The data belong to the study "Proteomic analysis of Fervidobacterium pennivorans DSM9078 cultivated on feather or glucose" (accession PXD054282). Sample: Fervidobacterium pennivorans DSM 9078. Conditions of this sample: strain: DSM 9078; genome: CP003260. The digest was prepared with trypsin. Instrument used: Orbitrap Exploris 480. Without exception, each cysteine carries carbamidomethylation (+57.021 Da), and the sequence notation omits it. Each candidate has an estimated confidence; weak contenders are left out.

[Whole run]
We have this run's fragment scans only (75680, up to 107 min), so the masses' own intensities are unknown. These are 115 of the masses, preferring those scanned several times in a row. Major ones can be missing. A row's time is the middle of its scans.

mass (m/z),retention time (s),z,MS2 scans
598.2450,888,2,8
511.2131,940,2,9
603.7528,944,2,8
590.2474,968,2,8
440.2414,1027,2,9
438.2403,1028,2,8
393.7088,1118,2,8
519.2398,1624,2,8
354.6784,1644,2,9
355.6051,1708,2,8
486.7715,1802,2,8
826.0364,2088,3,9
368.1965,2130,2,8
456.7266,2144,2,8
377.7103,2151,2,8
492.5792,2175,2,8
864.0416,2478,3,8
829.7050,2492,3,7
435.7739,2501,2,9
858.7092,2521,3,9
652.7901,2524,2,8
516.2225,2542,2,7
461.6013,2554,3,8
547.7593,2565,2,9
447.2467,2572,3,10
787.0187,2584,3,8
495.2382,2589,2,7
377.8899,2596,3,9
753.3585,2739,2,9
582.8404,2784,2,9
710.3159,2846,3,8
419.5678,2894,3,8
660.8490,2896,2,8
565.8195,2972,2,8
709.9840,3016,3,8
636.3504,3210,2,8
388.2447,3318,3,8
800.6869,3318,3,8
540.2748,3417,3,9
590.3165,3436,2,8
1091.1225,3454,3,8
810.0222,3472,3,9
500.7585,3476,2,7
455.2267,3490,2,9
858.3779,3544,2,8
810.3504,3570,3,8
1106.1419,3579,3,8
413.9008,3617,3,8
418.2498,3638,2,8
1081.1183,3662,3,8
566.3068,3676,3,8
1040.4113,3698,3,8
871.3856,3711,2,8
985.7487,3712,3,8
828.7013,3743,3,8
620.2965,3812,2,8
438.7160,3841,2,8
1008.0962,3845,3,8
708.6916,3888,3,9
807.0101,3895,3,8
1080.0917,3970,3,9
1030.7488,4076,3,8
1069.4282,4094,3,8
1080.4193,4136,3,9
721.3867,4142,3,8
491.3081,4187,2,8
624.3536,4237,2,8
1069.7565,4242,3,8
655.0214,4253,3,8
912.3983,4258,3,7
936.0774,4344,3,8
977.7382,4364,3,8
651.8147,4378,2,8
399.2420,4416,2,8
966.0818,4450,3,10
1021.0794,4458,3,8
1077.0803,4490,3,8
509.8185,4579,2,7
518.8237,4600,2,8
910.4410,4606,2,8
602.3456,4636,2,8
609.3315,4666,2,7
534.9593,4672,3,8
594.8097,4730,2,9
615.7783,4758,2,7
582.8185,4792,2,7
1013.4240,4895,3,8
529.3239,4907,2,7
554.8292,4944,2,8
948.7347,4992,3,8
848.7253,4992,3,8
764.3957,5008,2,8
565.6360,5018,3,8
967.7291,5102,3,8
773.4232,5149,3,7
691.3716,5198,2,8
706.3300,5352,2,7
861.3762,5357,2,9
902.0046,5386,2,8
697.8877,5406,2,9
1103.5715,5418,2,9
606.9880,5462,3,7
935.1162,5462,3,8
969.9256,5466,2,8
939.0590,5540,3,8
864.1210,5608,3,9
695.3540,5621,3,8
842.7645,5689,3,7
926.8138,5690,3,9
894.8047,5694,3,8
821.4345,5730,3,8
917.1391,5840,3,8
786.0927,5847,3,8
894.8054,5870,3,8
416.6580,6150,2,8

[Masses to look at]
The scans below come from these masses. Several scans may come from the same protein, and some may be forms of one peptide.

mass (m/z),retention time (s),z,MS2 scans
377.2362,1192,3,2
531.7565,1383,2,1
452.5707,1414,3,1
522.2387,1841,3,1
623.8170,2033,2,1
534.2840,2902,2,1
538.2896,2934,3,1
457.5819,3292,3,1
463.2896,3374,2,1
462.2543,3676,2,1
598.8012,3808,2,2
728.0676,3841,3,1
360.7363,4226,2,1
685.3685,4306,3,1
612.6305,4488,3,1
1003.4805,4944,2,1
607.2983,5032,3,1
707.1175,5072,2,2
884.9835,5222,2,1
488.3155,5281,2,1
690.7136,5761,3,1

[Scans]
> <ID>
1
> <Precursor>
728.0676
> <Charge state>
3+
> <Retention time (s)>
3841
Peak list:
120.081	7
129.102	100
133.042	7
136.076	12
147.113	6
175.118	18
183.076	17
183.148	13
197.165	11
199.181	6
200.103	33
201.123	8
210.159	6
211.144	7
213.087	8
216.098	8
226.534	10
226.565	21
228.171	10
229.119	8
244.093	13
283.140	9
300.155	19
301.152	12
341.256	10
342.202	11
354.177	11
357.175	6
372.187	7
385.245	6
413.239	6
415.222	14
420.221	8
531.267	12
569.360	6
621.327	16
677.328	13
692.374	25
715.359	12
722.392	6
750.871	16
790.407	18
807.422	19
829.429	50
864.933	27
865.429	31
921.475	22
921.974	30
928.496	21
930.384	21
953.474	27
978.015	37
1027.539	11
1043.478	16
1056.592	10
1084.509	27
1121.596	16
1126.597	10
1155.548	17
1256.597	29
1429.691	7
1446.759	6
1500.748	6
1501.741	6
What it could be: {"KVLLDIADEEKVHAGEFLR": "confident"}
From: Rubrerythrin (Ferpe_0488, H9UAT3)
Labelled peaks: {"immonium F": 120.08, "y1": 175.12, "b2-H2O": 210.16, "b2-NH3": 211.14, "b2": 228.17, "int. DIA": 300.16, "b3": 341.26, "int. LLD": 342.20, "int. LDIA": 413.24, "y7++": 415.22, "b5": 569.36, "y5": 621.33, "y6": 692.37, "y12++": 715.36, "parent-NH3+++": 722.39, "y13++": 750.87, "y14++": 807.42, "y7": 829.43, "y15++": 864.93, "y15++ iso1": 865.43, "y16++": 921.48, "y16++ iso1": 921.97, "y8": 928.50, "y17++": 978.02, "y18++": 1027.54, "y9": 1056.59, "b10": 1126.60, "y12": 1429.69, "y13": 1500.75, "y13 iso1": 1501.74}

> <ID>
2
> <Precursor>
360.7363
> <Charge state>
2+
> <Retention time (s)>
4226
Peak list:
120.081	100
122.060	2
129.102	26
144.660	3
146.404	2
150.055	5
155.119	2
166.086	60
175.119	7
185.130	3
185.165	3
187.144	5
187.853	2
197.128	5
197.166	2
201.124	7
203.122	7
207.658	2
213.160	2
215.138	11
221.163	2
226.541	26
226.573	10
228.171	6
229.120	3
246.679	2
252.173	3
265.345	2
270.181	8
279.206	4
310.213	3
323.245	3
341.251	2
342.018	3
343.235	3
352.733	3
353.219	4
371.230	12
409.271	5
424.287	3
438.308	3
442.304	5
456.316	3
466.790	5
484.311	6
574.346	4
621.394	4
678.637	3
What it could be: no peptide assigned

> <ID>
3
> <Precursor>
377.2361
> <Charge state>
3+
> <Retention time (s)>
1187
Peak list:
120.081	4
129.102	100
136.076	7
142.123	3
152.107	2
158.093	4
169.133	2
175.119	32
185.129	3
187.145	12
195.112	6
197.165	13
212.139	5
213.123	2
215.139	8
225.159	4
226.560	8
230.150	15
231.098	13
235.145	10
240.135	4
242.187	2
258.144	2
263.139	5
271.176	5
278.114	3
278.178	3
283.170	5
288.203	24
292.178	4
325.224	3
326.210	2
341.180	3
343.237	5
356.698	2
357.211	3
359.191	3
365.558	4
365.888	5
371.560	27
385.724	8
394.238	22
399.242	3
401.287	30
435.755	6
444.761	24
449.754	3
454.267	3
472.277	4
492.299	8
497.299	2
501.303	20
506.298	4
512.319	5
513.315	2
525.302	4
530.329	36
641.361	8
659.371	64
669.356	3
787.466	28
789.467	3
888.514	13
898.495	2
What it could be: {"KLTKEELIR": "confident"}
From: Rubrerythrin (Ferpe_0488, H9UAT3)
Labelled peaks: {"y1-NH3": 158.09, "y1": 175.12, "int. LT-CO": 187.15, "int. TK-H2O": 212.14, "int. LT": 215.14, "b2-NH3": 225.16, "int. TK": 230.15, "int. KE-H2O": 240.14, "b2": 242.19, "int. KE": 258.14, "y2-NH3": 271.18, "y2": 288.20, "b5-NH3++": 292.18, "b3-H2O": 325.22, "b3-NH3": 326.21, "int. TKE-H2O": 341.18, "b3": 343.24, "b6-NH3++": 356.70, "int. TKE": 359.19, "parent-NH3+++": 371.56, "y6-NH3++": 385.72, "y6++": 394.24, "y3": 401.29, "y7-H2O++": 435.76, "y7++": 444.76, "int. LTKE": 472.28, "y8-H2O++": 492.30, "y8++": 501.30, "y4-H2O": 512.32, "y4": 530.33, "y5-H2O": 641.36, "y5": 659.37, "y6": 787.47, "y7": 888.51}

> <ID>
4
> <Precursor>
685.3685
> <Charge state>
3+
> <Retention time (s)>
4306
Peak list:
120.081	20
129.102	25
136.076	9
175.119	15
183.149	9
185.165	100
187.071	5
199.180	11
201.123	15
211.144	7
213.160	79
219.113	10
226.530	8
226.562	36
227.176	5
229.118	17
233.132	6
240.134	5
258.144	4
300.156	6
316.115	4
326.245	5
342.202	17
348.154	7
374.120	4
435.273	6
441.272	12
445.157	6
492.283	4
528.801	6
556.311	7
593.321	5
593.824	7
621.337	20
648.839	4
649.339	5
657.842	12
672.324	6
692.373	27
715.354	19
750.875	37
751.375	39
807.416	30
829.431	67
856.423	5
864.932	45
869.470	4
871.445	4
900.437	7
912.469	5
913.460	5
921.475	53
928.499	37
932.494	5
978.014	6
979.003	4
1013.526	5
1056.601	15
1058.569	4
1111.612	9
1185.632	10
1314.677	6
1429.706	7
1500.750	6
Against scan 1, the neutral mass is about 128.10 Da lighter. The peaks in common include scan 1's y12, y12++, y13, y13++, y14++, y15++, y16++ and y17++. Shifted by that mass: that scan's b3 to 213.16 (b2 here), b5 to 441.27 (b4 here).
What it could be: {"VLLDIADEEKVHAGEFLR": "confident"}
From: Rubrerythrin (Ferpe_0488, H9UAT3)
Labelled peaks: {"immonium F": 120.08, "y1": 175.12, "a2": 185.17, "int. AD": 187.07, "int. LL-CO": 199.18, "int. LD-CO": 201.12, "b2": 213.16, "int. LL": 227.18, "int. LD": 229.12, "int. EK-H2O": 240.13, "int. EK": 258.14, "int. DIA": 300.16, "int. ADE": 316.12, "b3": 326.25, "int. LLD": 342.20, "int. DEE": 374.12, "y3": 435.27, "b4": 441.27, "int. ADEE": 445.16, "y9++": 528.80, "y10++": 593.32, "y10++ iso1": 593.82, "y5": 621.34, "y11-H2O++": 648.84, "y11-NH3++": 649.34, "y11++": 657.84, "y6": 692.37, "y12++": 715.35, "y13++": 750.88, "y13++ iso1": 751.38, "y14++": 807.42, "y7": 829.43, "y15-NH3++": 856.42, "y15++": 864.93, "b8": 869.47, "y16-H2O++": 912.47, "y16++": 921.48, "y8": 928.50, "y17++": 978.01, "y9": 1056.60, "y10": 1185.63, "y11": 1314.68, "y12": 1429.71, "y13": 1500.75}

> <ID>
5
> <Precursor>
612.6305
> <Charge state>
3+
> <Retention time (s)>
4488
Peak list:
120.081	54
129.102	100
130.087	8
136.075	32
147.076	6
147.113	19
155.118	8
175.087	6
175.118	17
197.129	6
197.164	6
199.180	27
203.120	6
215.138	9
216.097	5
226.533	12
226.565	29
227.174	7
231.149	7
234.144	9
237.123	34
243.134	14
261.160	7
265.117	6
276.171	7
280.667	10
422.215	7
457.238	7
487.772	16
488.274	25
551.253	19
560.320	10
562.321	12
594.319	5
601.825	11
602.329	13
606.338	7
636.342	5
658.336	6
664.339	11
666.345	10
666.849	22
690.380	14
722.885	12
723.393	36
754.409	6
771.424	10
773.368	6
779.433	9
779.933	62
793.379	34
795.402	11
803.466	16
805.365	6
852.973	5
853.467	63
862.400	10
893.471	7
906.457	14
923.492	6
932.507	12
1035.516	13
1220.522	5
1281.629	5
What it could be: {"LLM(ox)ELDDKEFEFYK": "probable"}
From: Rubrerythrin (Ferpe_0488, H9UAT3)
Labelled peaks: {"immonium F": 120.08, "y1-H2O": 129.10, "y1-NH3": 130.09, "immonium Y": 136.08, "y2-NH3++": 147.08, "y1": 147.11, "a2": 199.18, "b2": 227.17, "y3": 457.24, "y12++": 805.37, "y6": 862.40}

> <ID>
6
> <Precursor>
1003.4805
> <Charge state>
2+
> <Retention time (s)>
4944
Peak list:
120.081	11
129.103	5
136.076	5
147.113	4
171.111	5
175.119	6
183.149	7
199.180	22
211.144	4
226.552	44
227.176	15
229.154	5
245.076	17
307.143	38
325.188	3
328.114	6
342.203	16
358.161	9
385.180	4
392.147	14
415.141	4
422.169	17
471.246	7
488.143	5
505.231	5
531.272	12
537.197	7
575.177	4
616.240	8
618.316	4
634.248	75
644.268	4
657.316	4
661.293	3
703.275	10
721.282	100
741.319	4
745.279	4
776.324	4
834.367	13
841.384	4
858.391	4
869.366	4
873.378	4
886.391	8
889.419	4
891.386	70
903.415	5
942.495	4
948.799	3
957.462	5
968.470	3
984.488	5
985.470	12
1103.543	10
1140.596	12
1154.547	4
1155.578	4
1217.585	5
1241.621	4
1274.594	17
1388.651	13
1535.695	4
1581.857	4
What it could be: {"LLDEFNGNVIGISPDDCK": "confident"}
From: Peroxiredoxin (Ferpe_0299, H9UA97)
Labelled peaks: {"immonium F": 120.08, "y1-H2O": 129.10, "y1": 147.11, "int. IG": 171.11, "a2": 199.18, "b2": 227.18, "int. DE": 245.08, "y2": 307.14, "int. PDD": 328.11, "b3": 342.20, "int. LDE": 358.16, "int. NGNV": 385.18, "int. DEF": 392.15, "y3": 422.17, "b4": 471.25, "int. PDDC": 488.14, "int. LDEF": 505.23, "y4": 537.20, "y5-H2O": 616.24, "b5": 618.32, "y5": 634.25, "y6-H2O": 703.28, "y6": 721.28, "y7": 834.37, "y8-H2O": 873.38, "b8-NH3": 886.39, "y8": 891.39, "b8": 903.42, "b9-H2O": 984.49, "b9-NH3": 985.47, "y10": 1103.54, "b11-NH3": 1155.58, "y11": 1217.59, "y12": 1274.59, "y13": 1388.65, "y14": 1535.70}

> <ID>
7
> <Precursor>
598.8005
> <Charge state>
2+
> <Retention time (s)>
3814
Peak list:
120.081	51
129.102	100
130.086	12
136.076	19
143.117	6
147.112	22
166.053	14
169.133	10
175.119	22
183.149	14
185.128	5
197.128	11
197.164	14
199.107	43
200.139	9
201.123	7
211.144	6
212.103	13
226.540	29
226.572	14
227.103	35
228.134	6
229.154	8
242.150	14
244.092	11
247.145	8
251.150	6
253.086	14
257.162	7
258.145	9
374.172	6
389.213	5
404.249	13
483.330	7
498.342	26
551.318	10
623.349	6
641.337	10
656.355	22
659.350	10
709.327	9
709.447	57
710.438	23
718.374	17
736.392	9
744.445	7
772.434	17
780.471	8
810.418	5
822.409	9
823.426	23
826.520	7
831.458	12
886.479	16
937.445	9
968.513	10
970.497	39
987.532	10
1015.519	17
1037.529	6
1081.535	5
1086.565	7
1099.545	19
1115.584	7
What it could be: {"PEFSNAFSGLK": "confident"}
From: Rubrerythrin (Ferpe_0488, H9UAT3)
Labelled peaks: {"immonium F": 120.08, "y1-H2O": 129.10, "y1-NH3": 130.09, "y1": 147.11, "a2": 199.11, "b2": 227.10, "int. SGL": 258.15, "b3": 374.17, "y4": 404.25, "y5": 551.32, "y7": 736.39, "y8": 823.43, "y9": 970.50, "y10-H2O": 1081.54, "y10": 1099.55}
Probable second peptide in the scan: KIAGIPVFHISELNQK, charge 3, m/z 598.68; its peaks: y3 389.21, b5 483.33, y6 718.37, b8 826.52, y7 831.46, y8 968.51, y9 1115.58

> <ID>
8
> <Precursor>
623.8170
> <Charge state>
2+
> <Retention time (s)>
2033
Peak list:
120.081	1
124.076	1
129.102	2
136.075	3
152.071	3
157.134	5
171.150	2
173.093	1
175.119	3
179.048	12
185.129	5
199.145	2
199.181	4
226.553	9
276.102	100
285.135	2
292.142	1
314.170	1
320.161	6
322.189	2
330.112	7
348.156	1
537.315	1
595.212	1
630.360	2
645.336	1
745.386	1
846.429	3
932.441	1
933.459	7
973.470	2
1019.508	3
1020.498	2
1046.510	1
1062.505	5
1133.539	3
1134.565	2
What it could be: {"LAESTDNELVR": "confident"}
From: Rubrerythrin (Ferpe_0488, H9UAT3)
Labelled peaks: {"a2": 157.13, "y1": 175.12, "b2": 185.13, "b3": 314.17, "y5": 630.36, "y6": 745.39, "y7": 846.43, "y8": 933.46, "y9": 1062.51, "y10": 1133.54}

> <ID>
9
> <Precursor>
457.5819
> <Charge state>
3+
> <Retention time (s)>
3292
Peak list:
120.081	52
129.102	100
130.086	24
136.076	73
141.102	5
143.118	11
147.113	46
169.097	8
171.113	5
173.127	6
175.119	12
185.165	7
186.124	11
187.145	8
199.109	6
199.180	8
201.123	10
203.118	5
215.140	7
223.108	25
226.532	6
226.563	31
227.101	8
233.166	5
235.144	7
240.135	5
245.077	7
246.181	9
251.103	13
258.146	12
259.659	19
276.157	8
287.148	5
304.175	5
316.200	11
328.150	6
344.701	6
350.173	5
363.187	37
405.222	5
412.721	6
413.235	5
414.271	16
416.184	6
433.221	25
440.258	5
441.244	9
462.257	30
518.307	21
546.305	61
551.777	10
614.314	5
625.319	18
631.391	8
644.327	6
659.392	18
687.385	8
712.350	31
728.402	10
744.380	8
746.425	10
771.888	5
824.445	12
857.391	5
What it could be: {"FRELISYVSEK": "confident"}
From: ABC-type multidrug transport system, ATPase component (Ferpe_1610, H9UDS6)
Labelled peaks: {"immonium F": 120.08, "y1-H2O": 129.10, "y1-NH3": 130.09, "immonium Y": 136.08, "y1": 147.11, "int. IS-CO": 173.13, "int. IS": 201.12, "int. SY-CO": 223.11, "int. SY": 251.10, "y2-H2O": 258.15, "y2": 276.16, "b2-NH3": 287.15, "b2": 304.18, "int. SYV": 350.17, "y3": 363.19, "a3": 405.22, "b3": 433.22, "y4": 462.26, "a4": 518.31, "b4": 546.31, "y5": 625.32, "a5": 631.39, "b5": 659.39, "y6": 712.35, "b6-H2O": 728.40, "b6": 746.43}

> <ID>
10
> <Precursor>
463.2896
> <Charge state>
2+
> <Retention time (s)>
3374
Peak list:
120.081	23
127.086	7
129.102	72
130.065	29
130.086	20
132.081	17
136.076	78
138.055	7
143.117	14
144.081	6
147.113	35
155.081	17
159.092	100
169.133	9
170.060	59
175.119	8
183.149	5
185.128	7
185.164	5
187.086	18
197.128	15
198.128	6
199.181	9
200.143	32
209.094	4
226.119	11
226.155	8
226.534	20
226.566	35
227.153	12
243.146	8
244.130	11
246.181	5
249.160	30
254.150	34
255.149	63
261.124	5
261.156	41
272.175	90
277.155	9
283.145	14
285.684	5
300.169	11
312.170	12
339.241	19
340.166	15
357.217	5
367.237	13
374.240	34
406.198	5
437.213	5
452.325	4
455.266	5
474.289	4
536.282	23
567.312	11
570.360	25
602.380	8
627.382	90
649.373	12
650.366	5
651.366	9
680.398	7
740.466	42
What it could be: {"(pyro)-QIVKDLVK": "likely"}
From: ABC-type multidrug transport system, ATPase component (Ferpe_1610, H9UDS6), if the peptide is right
Labelled peaks: {"y1-H2O": 129.10, "y1-NH3": 130.09, "y1": 147.11, "a2": 197.13, "y2": 246.18, "y4": 474.29, "b5": 567.31, "y5": 602.38, "b6": 680.40}

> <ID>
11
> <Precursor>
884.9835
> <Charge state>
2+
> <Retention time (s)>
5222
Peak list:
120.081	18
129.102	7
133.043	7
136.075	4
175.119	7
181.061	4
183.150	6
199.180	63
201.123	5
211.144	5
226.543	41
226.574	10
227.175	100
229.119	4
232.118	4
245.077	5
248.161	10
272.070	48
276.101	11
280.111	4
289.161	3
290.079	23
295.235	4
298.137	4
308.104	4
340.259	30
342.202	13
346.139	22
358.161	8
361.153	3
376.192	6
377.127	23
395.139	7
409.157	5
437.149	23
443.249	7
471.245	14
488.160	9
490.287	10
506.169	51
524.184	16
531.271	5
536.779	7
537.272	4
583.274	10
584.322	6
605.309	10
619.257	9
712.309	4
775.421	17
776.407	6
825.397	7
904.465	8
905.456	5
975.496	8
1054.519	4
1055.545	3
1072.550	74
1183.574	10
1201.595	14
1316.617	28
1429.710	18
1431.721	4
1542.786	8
What it could be: {"IILLDEPAEGLDIETK": "confident"}
From: ABC-type multidrug transport system, ATPase component (Ferpe_1610, H9UDS6)
Labelled peaks: {"y1-H2O": 129.10, "a2": 199.18, "int. LD-CO": 201.12, "b2": 227.18, "int. LD": 229.12, "int. DE": 245.08, "y2": 248.16, "int. EPA": 298.14, "b3": 340.26, "int. LLD": 342.20, "int. LDE": 358.16, "int. LLDE": 471.25, "y4": 490.29, "y10++": 536.78, "int. PAEGLD": 583.27, "y5": 605.31, "y7": 775.42, "y8": 904.47, "y9": 975.50, "y10": 1072.55, "y11-H2O": 1183.57, "y11": 1201.60, "y12": 1316.62, "y13": 1429.71, "y14": 1542.79}

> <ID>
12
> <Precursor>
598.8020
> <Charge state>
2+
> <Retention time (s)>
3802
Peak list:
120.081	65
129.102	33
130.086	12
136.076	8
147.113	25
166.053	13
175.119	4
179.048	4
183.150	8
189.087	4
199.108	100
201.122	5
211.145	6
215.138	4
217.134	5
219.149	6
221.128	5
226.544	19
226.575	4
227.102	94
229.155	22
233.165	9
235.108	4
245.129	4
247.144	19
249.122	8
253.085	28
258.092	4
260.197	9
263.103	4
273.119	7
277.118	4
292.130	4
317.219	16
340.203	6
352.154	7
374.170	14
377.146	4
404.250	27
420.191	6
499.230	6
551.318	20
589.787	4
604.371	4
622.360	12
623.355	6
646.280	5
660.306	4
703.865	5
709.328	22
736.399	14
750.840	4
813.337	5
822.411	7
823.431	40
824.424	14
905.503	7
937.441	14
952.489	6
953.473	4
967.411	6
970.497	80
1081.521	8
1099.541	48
The same precursor as scan 7 and at about the same time. The peaks in common include scan 7's b3, y1, y4, y5, y7, y8, y9 and y10.
What it could be: {"PEFSNAFSGLK": "confident"}
From: Rubrerythrin (Ferpe_0488, H9UAT3)
Labelled peaks: {"immonium F": 120.08, "y1-H2O": 129.10, "y1-NH3": 130.09, "y1": 147.11, "a2": 199.11, "b2": 227.10, "int. FS": 235.11, "int. EF-CO": 249.12, "y2": 260.20, "int. SNA": 273.12, "int. EF": 277.12, "int. FSG": 292.13, "y3": 317.22, "b3": 374.17, "y4": 404.25, "int. FSNA": 420.19, "y5": 551.32, "y6": 622.36, "b6": 646.28, "y7": 736.40, "y8": 823.43, "y9-H2O": 952.49, "y9-NH3": 953.47, "y9": 970.50, "y10-H2O": 1081.52, "y10": 1099.54}

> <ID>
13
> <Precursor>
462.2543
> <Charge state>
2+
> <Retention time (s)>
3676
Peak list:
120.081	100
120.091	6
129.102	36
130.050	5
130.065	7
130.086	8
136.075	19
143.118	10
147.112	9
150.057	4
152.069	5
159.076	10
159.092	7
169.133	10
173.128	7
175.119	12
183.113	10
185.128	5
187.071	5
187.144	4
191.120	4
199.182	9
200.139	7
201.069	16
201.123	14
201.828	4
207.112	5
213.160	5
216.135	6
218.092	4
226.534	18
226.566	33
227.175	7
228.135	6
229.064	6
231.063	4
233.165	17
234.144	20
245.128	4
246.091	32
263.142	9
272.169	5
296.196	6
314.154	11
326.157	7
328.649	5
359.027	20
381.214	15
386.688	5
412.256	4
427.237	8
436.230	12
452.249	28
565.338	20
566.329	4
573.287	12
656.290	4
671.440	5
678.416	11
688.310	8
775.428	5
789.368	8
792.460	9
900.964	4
What it could be: {"MNIIAFSK": "confident"}
From: Metal-dependent hydrolase, beta-lactamase superfamily III (Ferpe_1433, H9UDB1)
Labelled peaks: {"immonium F": 120.08, "y1-H2O": 129.10, "y1-NH3": 130.09, "y1": 147.11, "y2-H2O": 216.14, "a2": 218.09, "b2-NH3": 229.06, "y2": 234.14, "b2": 246.09, "y3": 381.21, "int. NIIA": 412.26, "y4": 452.25, "y5": 565.34, "y6": 678.42, "y7-NH3": 775.43, "y7": 792.46}

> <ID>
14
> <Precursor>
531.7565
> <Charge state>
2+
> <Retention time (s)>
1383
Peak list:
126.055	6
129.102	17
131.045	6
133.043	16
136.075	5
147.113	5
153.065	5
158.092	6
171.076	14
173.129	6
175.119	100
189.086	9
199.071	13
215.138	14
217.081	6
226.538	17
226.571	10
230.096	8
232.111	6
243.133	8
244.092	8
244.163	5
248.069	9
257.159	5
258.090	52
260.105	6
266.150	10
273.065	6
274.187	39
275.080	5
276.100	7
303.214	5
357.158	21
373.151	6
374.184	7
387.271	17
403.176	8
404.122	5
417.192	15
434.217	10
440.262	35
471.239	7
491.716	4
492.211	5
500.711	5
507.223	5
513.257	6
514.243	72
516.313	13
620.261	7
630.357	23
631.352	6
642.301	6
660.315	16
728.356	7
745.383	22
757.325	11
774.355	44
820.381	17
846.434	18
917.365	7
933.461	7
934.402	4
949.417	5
Compared with scan 8, this peptide measures about 184.12 Da lighter. Recurring here: that scan's y1, y5, y6, y7 and y8.
What it could be: {"ESTDNELVR": "confident"}
From: Rubrerythrin (Ferpe_0488, H9UAT3)
Labelled peaks: {"y1-NH3": 158.09, "y1": 175.12, "a2": 189.09, "b2-H2O": 199.07, "b2": 217.08, "y2-NH3": 257.16, "y2": 274.19, "y3": 387.27, "y4": 516.31, "y5": 630.36, "y6-NH3": 728.36, "y6": 745.38, "y7": 846.43, "y8": 933.46}

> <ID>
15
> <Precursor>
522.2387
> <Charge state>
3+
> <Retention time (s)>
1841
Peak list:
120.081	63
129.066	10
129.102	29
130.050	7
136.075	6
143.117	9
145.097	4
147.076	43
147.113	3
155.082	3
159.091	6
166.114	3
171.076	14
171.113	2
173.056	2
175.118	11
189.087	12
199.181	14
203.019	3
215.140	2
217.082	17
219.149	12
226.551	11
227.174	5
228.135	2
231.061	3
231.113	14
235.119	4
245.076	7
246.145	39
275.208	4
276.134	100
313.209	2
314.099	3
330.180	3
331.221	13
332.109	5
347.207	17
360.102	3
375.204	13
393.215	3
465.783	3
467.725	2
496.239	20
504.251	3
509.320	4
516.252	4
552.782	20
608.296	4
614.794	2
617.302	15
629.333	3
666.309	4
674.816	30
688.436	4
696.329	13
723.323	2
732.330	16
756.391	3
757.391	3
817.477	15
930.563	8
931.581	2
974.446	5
What it could be: {"TDDELGCQLSDRR": "confident"}
From: Peroxiredoxin (Ferpe_0299, H9UA97)
Labelled peaks: {"y2++": 166.11, "y1": 175.12, "a2": 189.09, "b2": 217.08, "y2-H2O": 313.21, "b3-H2O": 314.10, "y2": 331.22, "b3": 332.11, "int. DDE": 360.10, "y7++": 467.73, "y8++": 496.24, "y4-NH3": 516.25, "y9++": 552.78, "y10-H2O++": 608.30, "y10++": 617.30, "y5-NH3": 629.33, "y11-NH3++": 666.31, "y11++": 674.82, "y12-H2O++": 723.32, "y12++": 732.33, "y6-NH3": 757.39, "y8-NH3": 974.45}

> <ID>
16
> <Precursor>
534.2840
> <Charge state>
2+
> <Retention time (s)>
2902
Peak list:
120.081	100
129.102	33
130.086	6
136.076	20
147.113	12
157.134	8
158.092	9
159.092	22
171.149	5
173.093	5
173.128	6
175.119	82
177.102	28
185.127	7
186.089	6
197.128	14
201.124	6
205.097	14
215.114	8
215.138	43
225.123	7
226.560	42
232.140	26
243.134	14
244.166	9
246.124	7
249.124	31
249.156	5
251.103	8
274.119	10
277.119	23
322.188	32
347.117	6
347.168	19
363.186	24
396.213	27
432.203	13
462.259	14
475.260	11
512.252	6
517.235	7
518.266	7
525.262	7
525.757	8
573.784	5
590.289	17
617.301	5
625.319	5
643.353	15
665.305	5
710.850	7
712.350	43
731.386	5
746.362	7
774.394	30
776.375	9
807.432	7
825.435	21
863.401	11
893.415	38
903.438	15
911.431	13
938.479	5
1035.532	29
Against scan 9, the neutral mass is about 303.17 Da lighter. The peaks in common include that scan's y1, y3, y4, y5 and y6. Moved by the same mass: scan 9's b4 to 243.13 (b2 here).
What it could be: {"ELISYVSEK": "confident"}
From: ABC-type multidrug transport system, ATPase component (Ferpe_1610, H9UDS6)
Labelled peaks: {"y1-H2O": 129.10, "y1-NH3": 130.09, "immonium Y": 136.08, "y1": 147.11, "a2": 215.14, "b2-H2O": 225.12, "b2": 243.13, "y3": 363.19, "y4": 462.26, "y5": 625.32, "y6": 712.35, "y7-H2O": 807.43, "y7": 825.44, "b8-H2O": 903.44}

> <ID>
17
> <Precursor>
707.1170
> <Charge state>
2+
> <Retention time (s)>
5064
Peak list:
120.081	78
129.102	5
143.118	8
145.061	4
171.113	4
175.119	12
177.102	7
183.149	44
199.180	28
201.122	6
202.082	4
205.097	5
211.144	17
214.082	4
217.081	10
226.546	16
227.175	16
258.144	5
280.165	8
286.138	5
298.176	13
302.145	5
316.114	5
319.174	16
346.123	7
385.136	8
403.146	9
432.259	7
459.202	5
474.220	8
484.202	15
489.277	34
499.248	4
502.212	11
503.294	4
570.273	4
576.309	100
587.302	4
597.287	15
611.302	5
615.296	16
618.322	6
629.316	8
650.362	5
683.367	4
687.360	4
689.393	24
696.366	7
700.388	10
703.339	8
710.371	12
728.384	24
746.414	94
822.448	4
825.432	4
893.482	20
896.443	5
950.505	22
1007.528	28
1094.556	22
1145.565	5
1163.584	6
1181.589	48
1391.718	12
What it could be: unknown

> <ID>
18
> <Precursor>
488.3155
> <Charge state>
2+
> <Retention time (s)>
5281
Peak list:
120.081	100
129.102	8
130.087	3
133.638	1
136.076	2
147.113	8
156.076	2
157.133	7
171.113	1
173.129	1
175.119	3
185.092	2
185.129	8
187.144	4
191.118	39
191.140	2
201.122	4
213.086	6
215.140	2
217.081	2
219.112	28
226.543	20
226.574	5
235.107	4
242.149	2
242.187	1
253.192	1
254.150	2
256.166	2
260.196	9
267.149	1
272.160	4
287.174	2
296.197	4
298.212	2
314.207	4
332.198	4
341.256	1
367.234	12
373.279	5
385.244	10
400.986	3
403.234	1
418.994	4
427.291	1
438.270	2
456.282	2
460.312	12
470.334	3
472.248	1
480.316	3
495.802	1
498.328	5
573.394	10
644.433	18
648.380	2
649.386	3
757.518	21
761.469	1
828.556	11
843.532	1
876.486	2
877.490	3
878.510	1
What it could be: {"FALAISLLK": "confident"}
From: ABC-type multidrug transport system, ATPase component (Ferpe_1610, H9UDS6)
Labelled peaks: {"immonium F": 120.08, "y1-H2O": 129.10, "y1-NH3": 130.09, "y1": 147.11, "int. AL-CO": 157.13, "int. IS-CO": 173.13, "int. AL": 185.13, "a2": 191.12, "int. IS": 201.12, "b2": 219.11, "y2-H2O": 242.19, "int. AIS-H2O": 254.15, "int. ALA": 256.17, "y2": 260.20, "int. AIS": 272.16, "int. LAI": 298.21, "y6-NH3++": 314.21, "b3": 332.20, "y3": 373.28, "int. LAIS": 385.24, "b4": 403.23, "int. ISLL": 427.29, "y4": 460.31, "y5": 573.39, "y6": 644.43, "y7": 757.52, "y8": 828.56}

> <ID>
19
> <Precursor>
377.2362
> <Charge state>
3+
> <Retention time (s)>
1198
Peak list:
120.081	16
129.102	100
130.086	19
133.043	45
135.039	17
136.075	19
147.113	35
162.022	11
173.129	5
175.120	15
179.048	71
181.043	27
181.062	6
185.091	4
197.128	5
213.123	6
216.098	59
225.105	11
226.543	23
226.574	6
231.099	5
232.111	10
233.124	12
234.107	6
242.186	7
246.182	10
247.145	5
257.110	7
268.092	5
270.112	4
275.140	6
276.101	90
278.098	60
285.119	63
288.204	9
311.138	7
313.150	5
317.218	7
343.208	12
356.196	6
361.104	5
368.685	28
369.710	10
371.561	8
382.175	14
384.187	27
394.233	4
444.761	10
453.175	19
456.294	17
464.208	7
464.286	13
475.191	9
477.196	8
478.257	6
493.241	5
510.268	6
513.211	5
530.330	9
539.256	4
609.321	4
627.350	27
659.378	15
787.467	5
The same precursor as scan 3 and at about the same time. Recurring here: scan 3's b2, y1, y2, y4, y5, y6, y6++ and y7++.
What it could be: {"KLTKEELIR": "probable"}
From: Rubrerythrin (Ferpe_0488, H9UAT3)
Labelled peaks: {"y1": 175.12, "b2": 242.19, "y2": 288.20, "parent-NH3+++": 371.56, "y6++": 394.23, "y7++": 444.76, "y4": 530.33, "y5": 659.38, "y6": 787.47}

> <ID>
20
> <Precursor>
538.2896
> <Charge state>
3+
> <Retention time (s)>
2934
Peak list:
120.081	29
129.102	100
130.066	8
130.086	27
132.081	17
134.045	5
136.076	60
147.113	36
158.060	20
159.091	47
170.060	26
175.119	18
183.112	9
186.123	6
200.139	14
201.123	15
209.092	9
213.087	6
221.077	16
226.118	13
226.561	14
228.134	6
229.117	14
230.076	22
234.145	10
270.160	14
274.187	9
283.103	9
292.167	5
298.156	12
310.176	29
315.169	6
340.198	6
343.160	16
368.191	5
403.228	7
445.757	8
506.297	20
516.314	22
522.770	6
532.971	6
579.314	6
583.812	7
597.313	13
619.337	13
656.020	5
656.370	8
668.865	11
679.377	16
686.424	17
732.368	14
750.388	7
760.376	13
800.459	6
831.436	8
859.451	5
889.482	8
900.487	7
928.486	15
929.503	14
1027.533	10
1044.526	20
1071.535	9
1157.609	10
What it could be: {"IDNLLDENPNKLSK": "confident"}
From: ABC-type multidrug transport system, ATPase component (Ferpe_1610, H9UDS6)
Labelled peaks: {"y1-H2O": 129.10, "y1-NH3": 130.09, "y1": 147.11, "a2": 201.12, "b2": 229.12, "y2": 234.15, "a3": 315.17, "int. PNK": 340.20, "b3": 343.16, "y9++": 522.77, "y10++": 579.31, "y6": 686.42, "y13++": 750.39, "y7": 800.46, "y8": 929.50, "y9": 1044.53, "y10": 1157.61}

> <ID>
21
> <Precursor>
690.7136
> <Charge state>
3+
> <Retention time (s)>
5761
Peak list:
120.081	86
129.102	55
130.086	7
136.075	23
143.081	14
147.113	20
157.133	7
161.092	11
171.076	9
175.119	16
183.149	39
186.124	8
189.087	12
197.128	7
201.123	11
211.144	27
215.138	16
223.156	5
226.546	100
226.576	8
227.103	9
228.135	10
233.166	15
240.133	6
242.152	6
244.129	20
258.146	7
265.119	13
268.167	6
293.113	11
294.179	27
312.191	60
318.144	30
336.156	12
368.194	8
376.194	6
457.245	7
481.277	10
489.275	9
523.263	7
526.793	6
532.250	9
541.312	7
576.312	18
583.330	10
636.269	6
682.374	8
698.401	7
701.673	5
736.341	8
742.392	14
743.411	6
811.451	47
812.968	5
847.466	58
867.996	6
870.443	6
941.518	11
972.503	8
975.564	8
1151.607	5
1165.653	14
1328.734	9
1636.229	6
What it could be: {"STFIPELTLRDNLLYFK": "probable"}
From: ABC-type multidrug transport system, ATPase component (Ferpe_1610, H9UDS6)
Labelled peaks: {"immonium F": 120.08, "y1-H2O": 129.10, "y1-NH3": 130.09, "immonium Y": 136.08, "y1": 147.11, "a2": 161.09, "b2-H2O": 171.08, "b2": 189.09, "y2": 294.18, "b3-H2O": 318.14, "b3": 336.16, "y3": 457.25, "y11++": 698.40, "b13-NH3++": 742.39, "y13++": 811.45, "y14++": 868.00, "y15++": 941.52}

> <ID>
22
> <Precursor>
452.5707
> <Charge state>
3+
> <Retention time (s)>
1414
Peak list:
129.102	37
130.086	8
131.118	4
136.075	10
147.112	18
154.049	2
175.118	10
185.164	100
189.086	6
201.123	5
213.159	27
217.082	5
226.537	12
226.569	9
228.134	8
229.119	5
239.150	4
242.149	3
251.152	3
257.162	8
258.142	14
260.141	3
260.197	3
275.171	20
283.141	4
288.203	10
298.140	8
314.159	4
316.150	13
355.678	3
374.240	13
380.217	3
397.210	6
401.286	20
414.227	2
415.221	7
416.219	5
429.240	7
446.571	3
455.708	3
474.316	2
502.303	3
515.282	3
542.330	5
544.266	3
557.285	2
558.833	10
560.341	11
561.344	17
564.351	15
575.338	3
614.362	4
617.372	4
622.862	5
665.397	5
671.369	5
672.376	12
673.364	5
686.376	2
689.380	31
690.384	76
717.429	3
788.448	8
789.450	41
What it could be: no confident match

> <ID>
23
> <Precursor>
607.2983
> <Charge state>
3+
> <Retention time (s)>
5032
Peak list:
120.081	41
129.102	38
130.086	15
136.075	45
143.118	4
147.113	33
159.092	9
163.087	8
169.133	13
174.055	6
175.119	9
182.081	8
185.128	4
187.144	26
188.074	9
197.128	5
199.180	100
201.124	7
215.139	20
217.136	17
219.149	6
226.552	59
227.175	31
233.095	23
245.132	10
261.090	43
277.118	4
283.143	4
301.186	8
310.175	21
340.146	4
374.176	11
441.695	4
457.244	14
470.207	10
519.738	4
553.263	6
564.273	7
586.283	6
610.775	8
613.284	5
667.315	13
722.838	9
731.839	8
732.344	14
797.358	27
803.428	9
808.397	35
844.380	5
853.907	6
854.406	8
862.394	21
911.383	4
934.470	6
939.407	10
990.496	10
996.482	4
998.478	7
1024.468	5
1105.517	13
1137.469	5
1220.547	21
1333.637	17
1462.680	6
Relative to scan 5, the neutral mass is about 16.00 Da lighter. Recurring here: that scan's b2, y1, y3 and y6. Moved by the same mass, divided by the ion's charge: scan 5's y12++ to 797.36.
What it could be: {"LLMELDDKEFEFYK": "confident"}
From: Rubrerythrin (Ferpe_0488, H9UAT3)
Labelled peaks: {"immonium F": 120.08, "y1-H2O": 129.10, "y1-NH3": 130.09, "immonium Y": 136.08, "y1": 147.11, "a2": 199.18, "int. LM-CO": 217.14, "b2": 227.18, "int. ME-CO": 233.10, "int. LM": 245.13, "int. ME": 261.09, "int. EF": 277.12, "y2": 310.18, "int. LME": 374.18, "y3": 457.24, "y8++": 553.26, "y4": 586.28, "y9++": 610.78, "y10++": 667.32, "y11-H2O++": 722.84, "y11++": 731.84, "y11++ iso1": 732.34, "y12++": 797.36, "y6-H2O": 844.38, "y13++": 853.91, "y13++ iso1": 854.41, "y6": 862.39, "y7": 990.50, "y8": 1105.52, "y9": 1220.55, "y10": 1333.64, "y11": 1462.68}

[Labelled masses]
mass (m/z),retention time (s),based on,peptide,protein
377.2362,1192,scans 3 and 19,KLTKEELIR,Rubrerythrin (H9UAT3)
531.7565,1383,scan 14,ESTDNELVR,Rubrerythrin (H9UAT3)
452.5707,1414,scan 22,unassigned,-
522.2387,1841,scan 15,TDDELGCQLSDRR,Peroxiredoxin (H9UA97)
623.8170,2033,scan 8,LAESTDNELVR,Rubrerythrin (H9UAT3)
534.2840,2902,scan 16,ELISYVSEK,"ABC-type multidrug transport system, ATPase component (H9UDS6)"
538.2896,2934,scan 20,IDNLLDENPNKLSK,"ABC-type multidrug transport system, ATPase component (H9UDS6)"
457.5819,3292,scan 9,FRELISYVSEK,"ABC-type multidrug transport system, ATPase component (H9UDS6)"
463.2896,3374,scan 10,(pyro)-QIVKDLVK (uncertain),"ABC-type multidrug transport system, ATPase component (H9UDS6), if the peptide is right"
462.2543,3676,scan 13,MNIIAFSK,"Metal-dependent hydrolase, beta-lactamase superfamily III (H9UDB1)"
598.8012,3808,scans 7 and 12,PEFSNAFSGLK,Rubrerythrin (H9UAT3)
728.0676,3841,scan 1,KVLLDIADEEKVHAGEFLR,Rubrerythrin (H9UAT3)
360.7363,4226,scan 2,unassigned,-
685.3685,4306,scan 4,VLLDIADEEKVHAGEFLR,Rubrerythrin (H9UAT3)
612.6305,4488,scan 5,LLM(ox)ELDDKEFEFYK,Rubrerythrin (H9UAT3)
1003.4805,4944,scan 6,LLDEFNGNVIGISPDDCK,Peroxiredoxin (H9UA97)
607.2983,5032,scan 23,LLMELDDKEFEFYK,Rubrerythrin (H9UAT3)
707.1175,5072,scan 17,unassigned,-
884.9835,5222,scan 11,IILLDEPAEGLDIETK,"ABC-type multidrug transport system, ATPase component (H9UDS6)"
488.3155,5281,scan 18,FALAISLLK,"ABC-type multidrug transport system, ATPase component (H9UDS6)"
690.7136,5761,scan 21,STFIPELTLRDNLLYFK,"ABC-type multidrug transport system, ATPase component (H9UDS6)"

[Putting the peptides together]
- Scans 1, 3, 4, 5, 7, 8, 12, 14, 19 and 23: 7 peptides of Rubrerythrin (Ferpe_0488, H9UAT3). These scans cover residues 2-12, 16-24 and 43-86 of its 109 residues.
- Scans 6 and 15: 2 peptides of Peroxiredoxin (Ferpe_0299, H9UA97). These scans cover residues 55-72 and 228-240 of its 325 residues.
- Scans 9, 11, 16, 18, 20 and 21: 6 peptides of ABC-type multidrug transport system, ATPase component (Ferpe_1610, H9UDS6). These scans cover residues 75-102, 120-133, 139-147 and 151-166 of its 285 residues. Scan 10 may belong here too.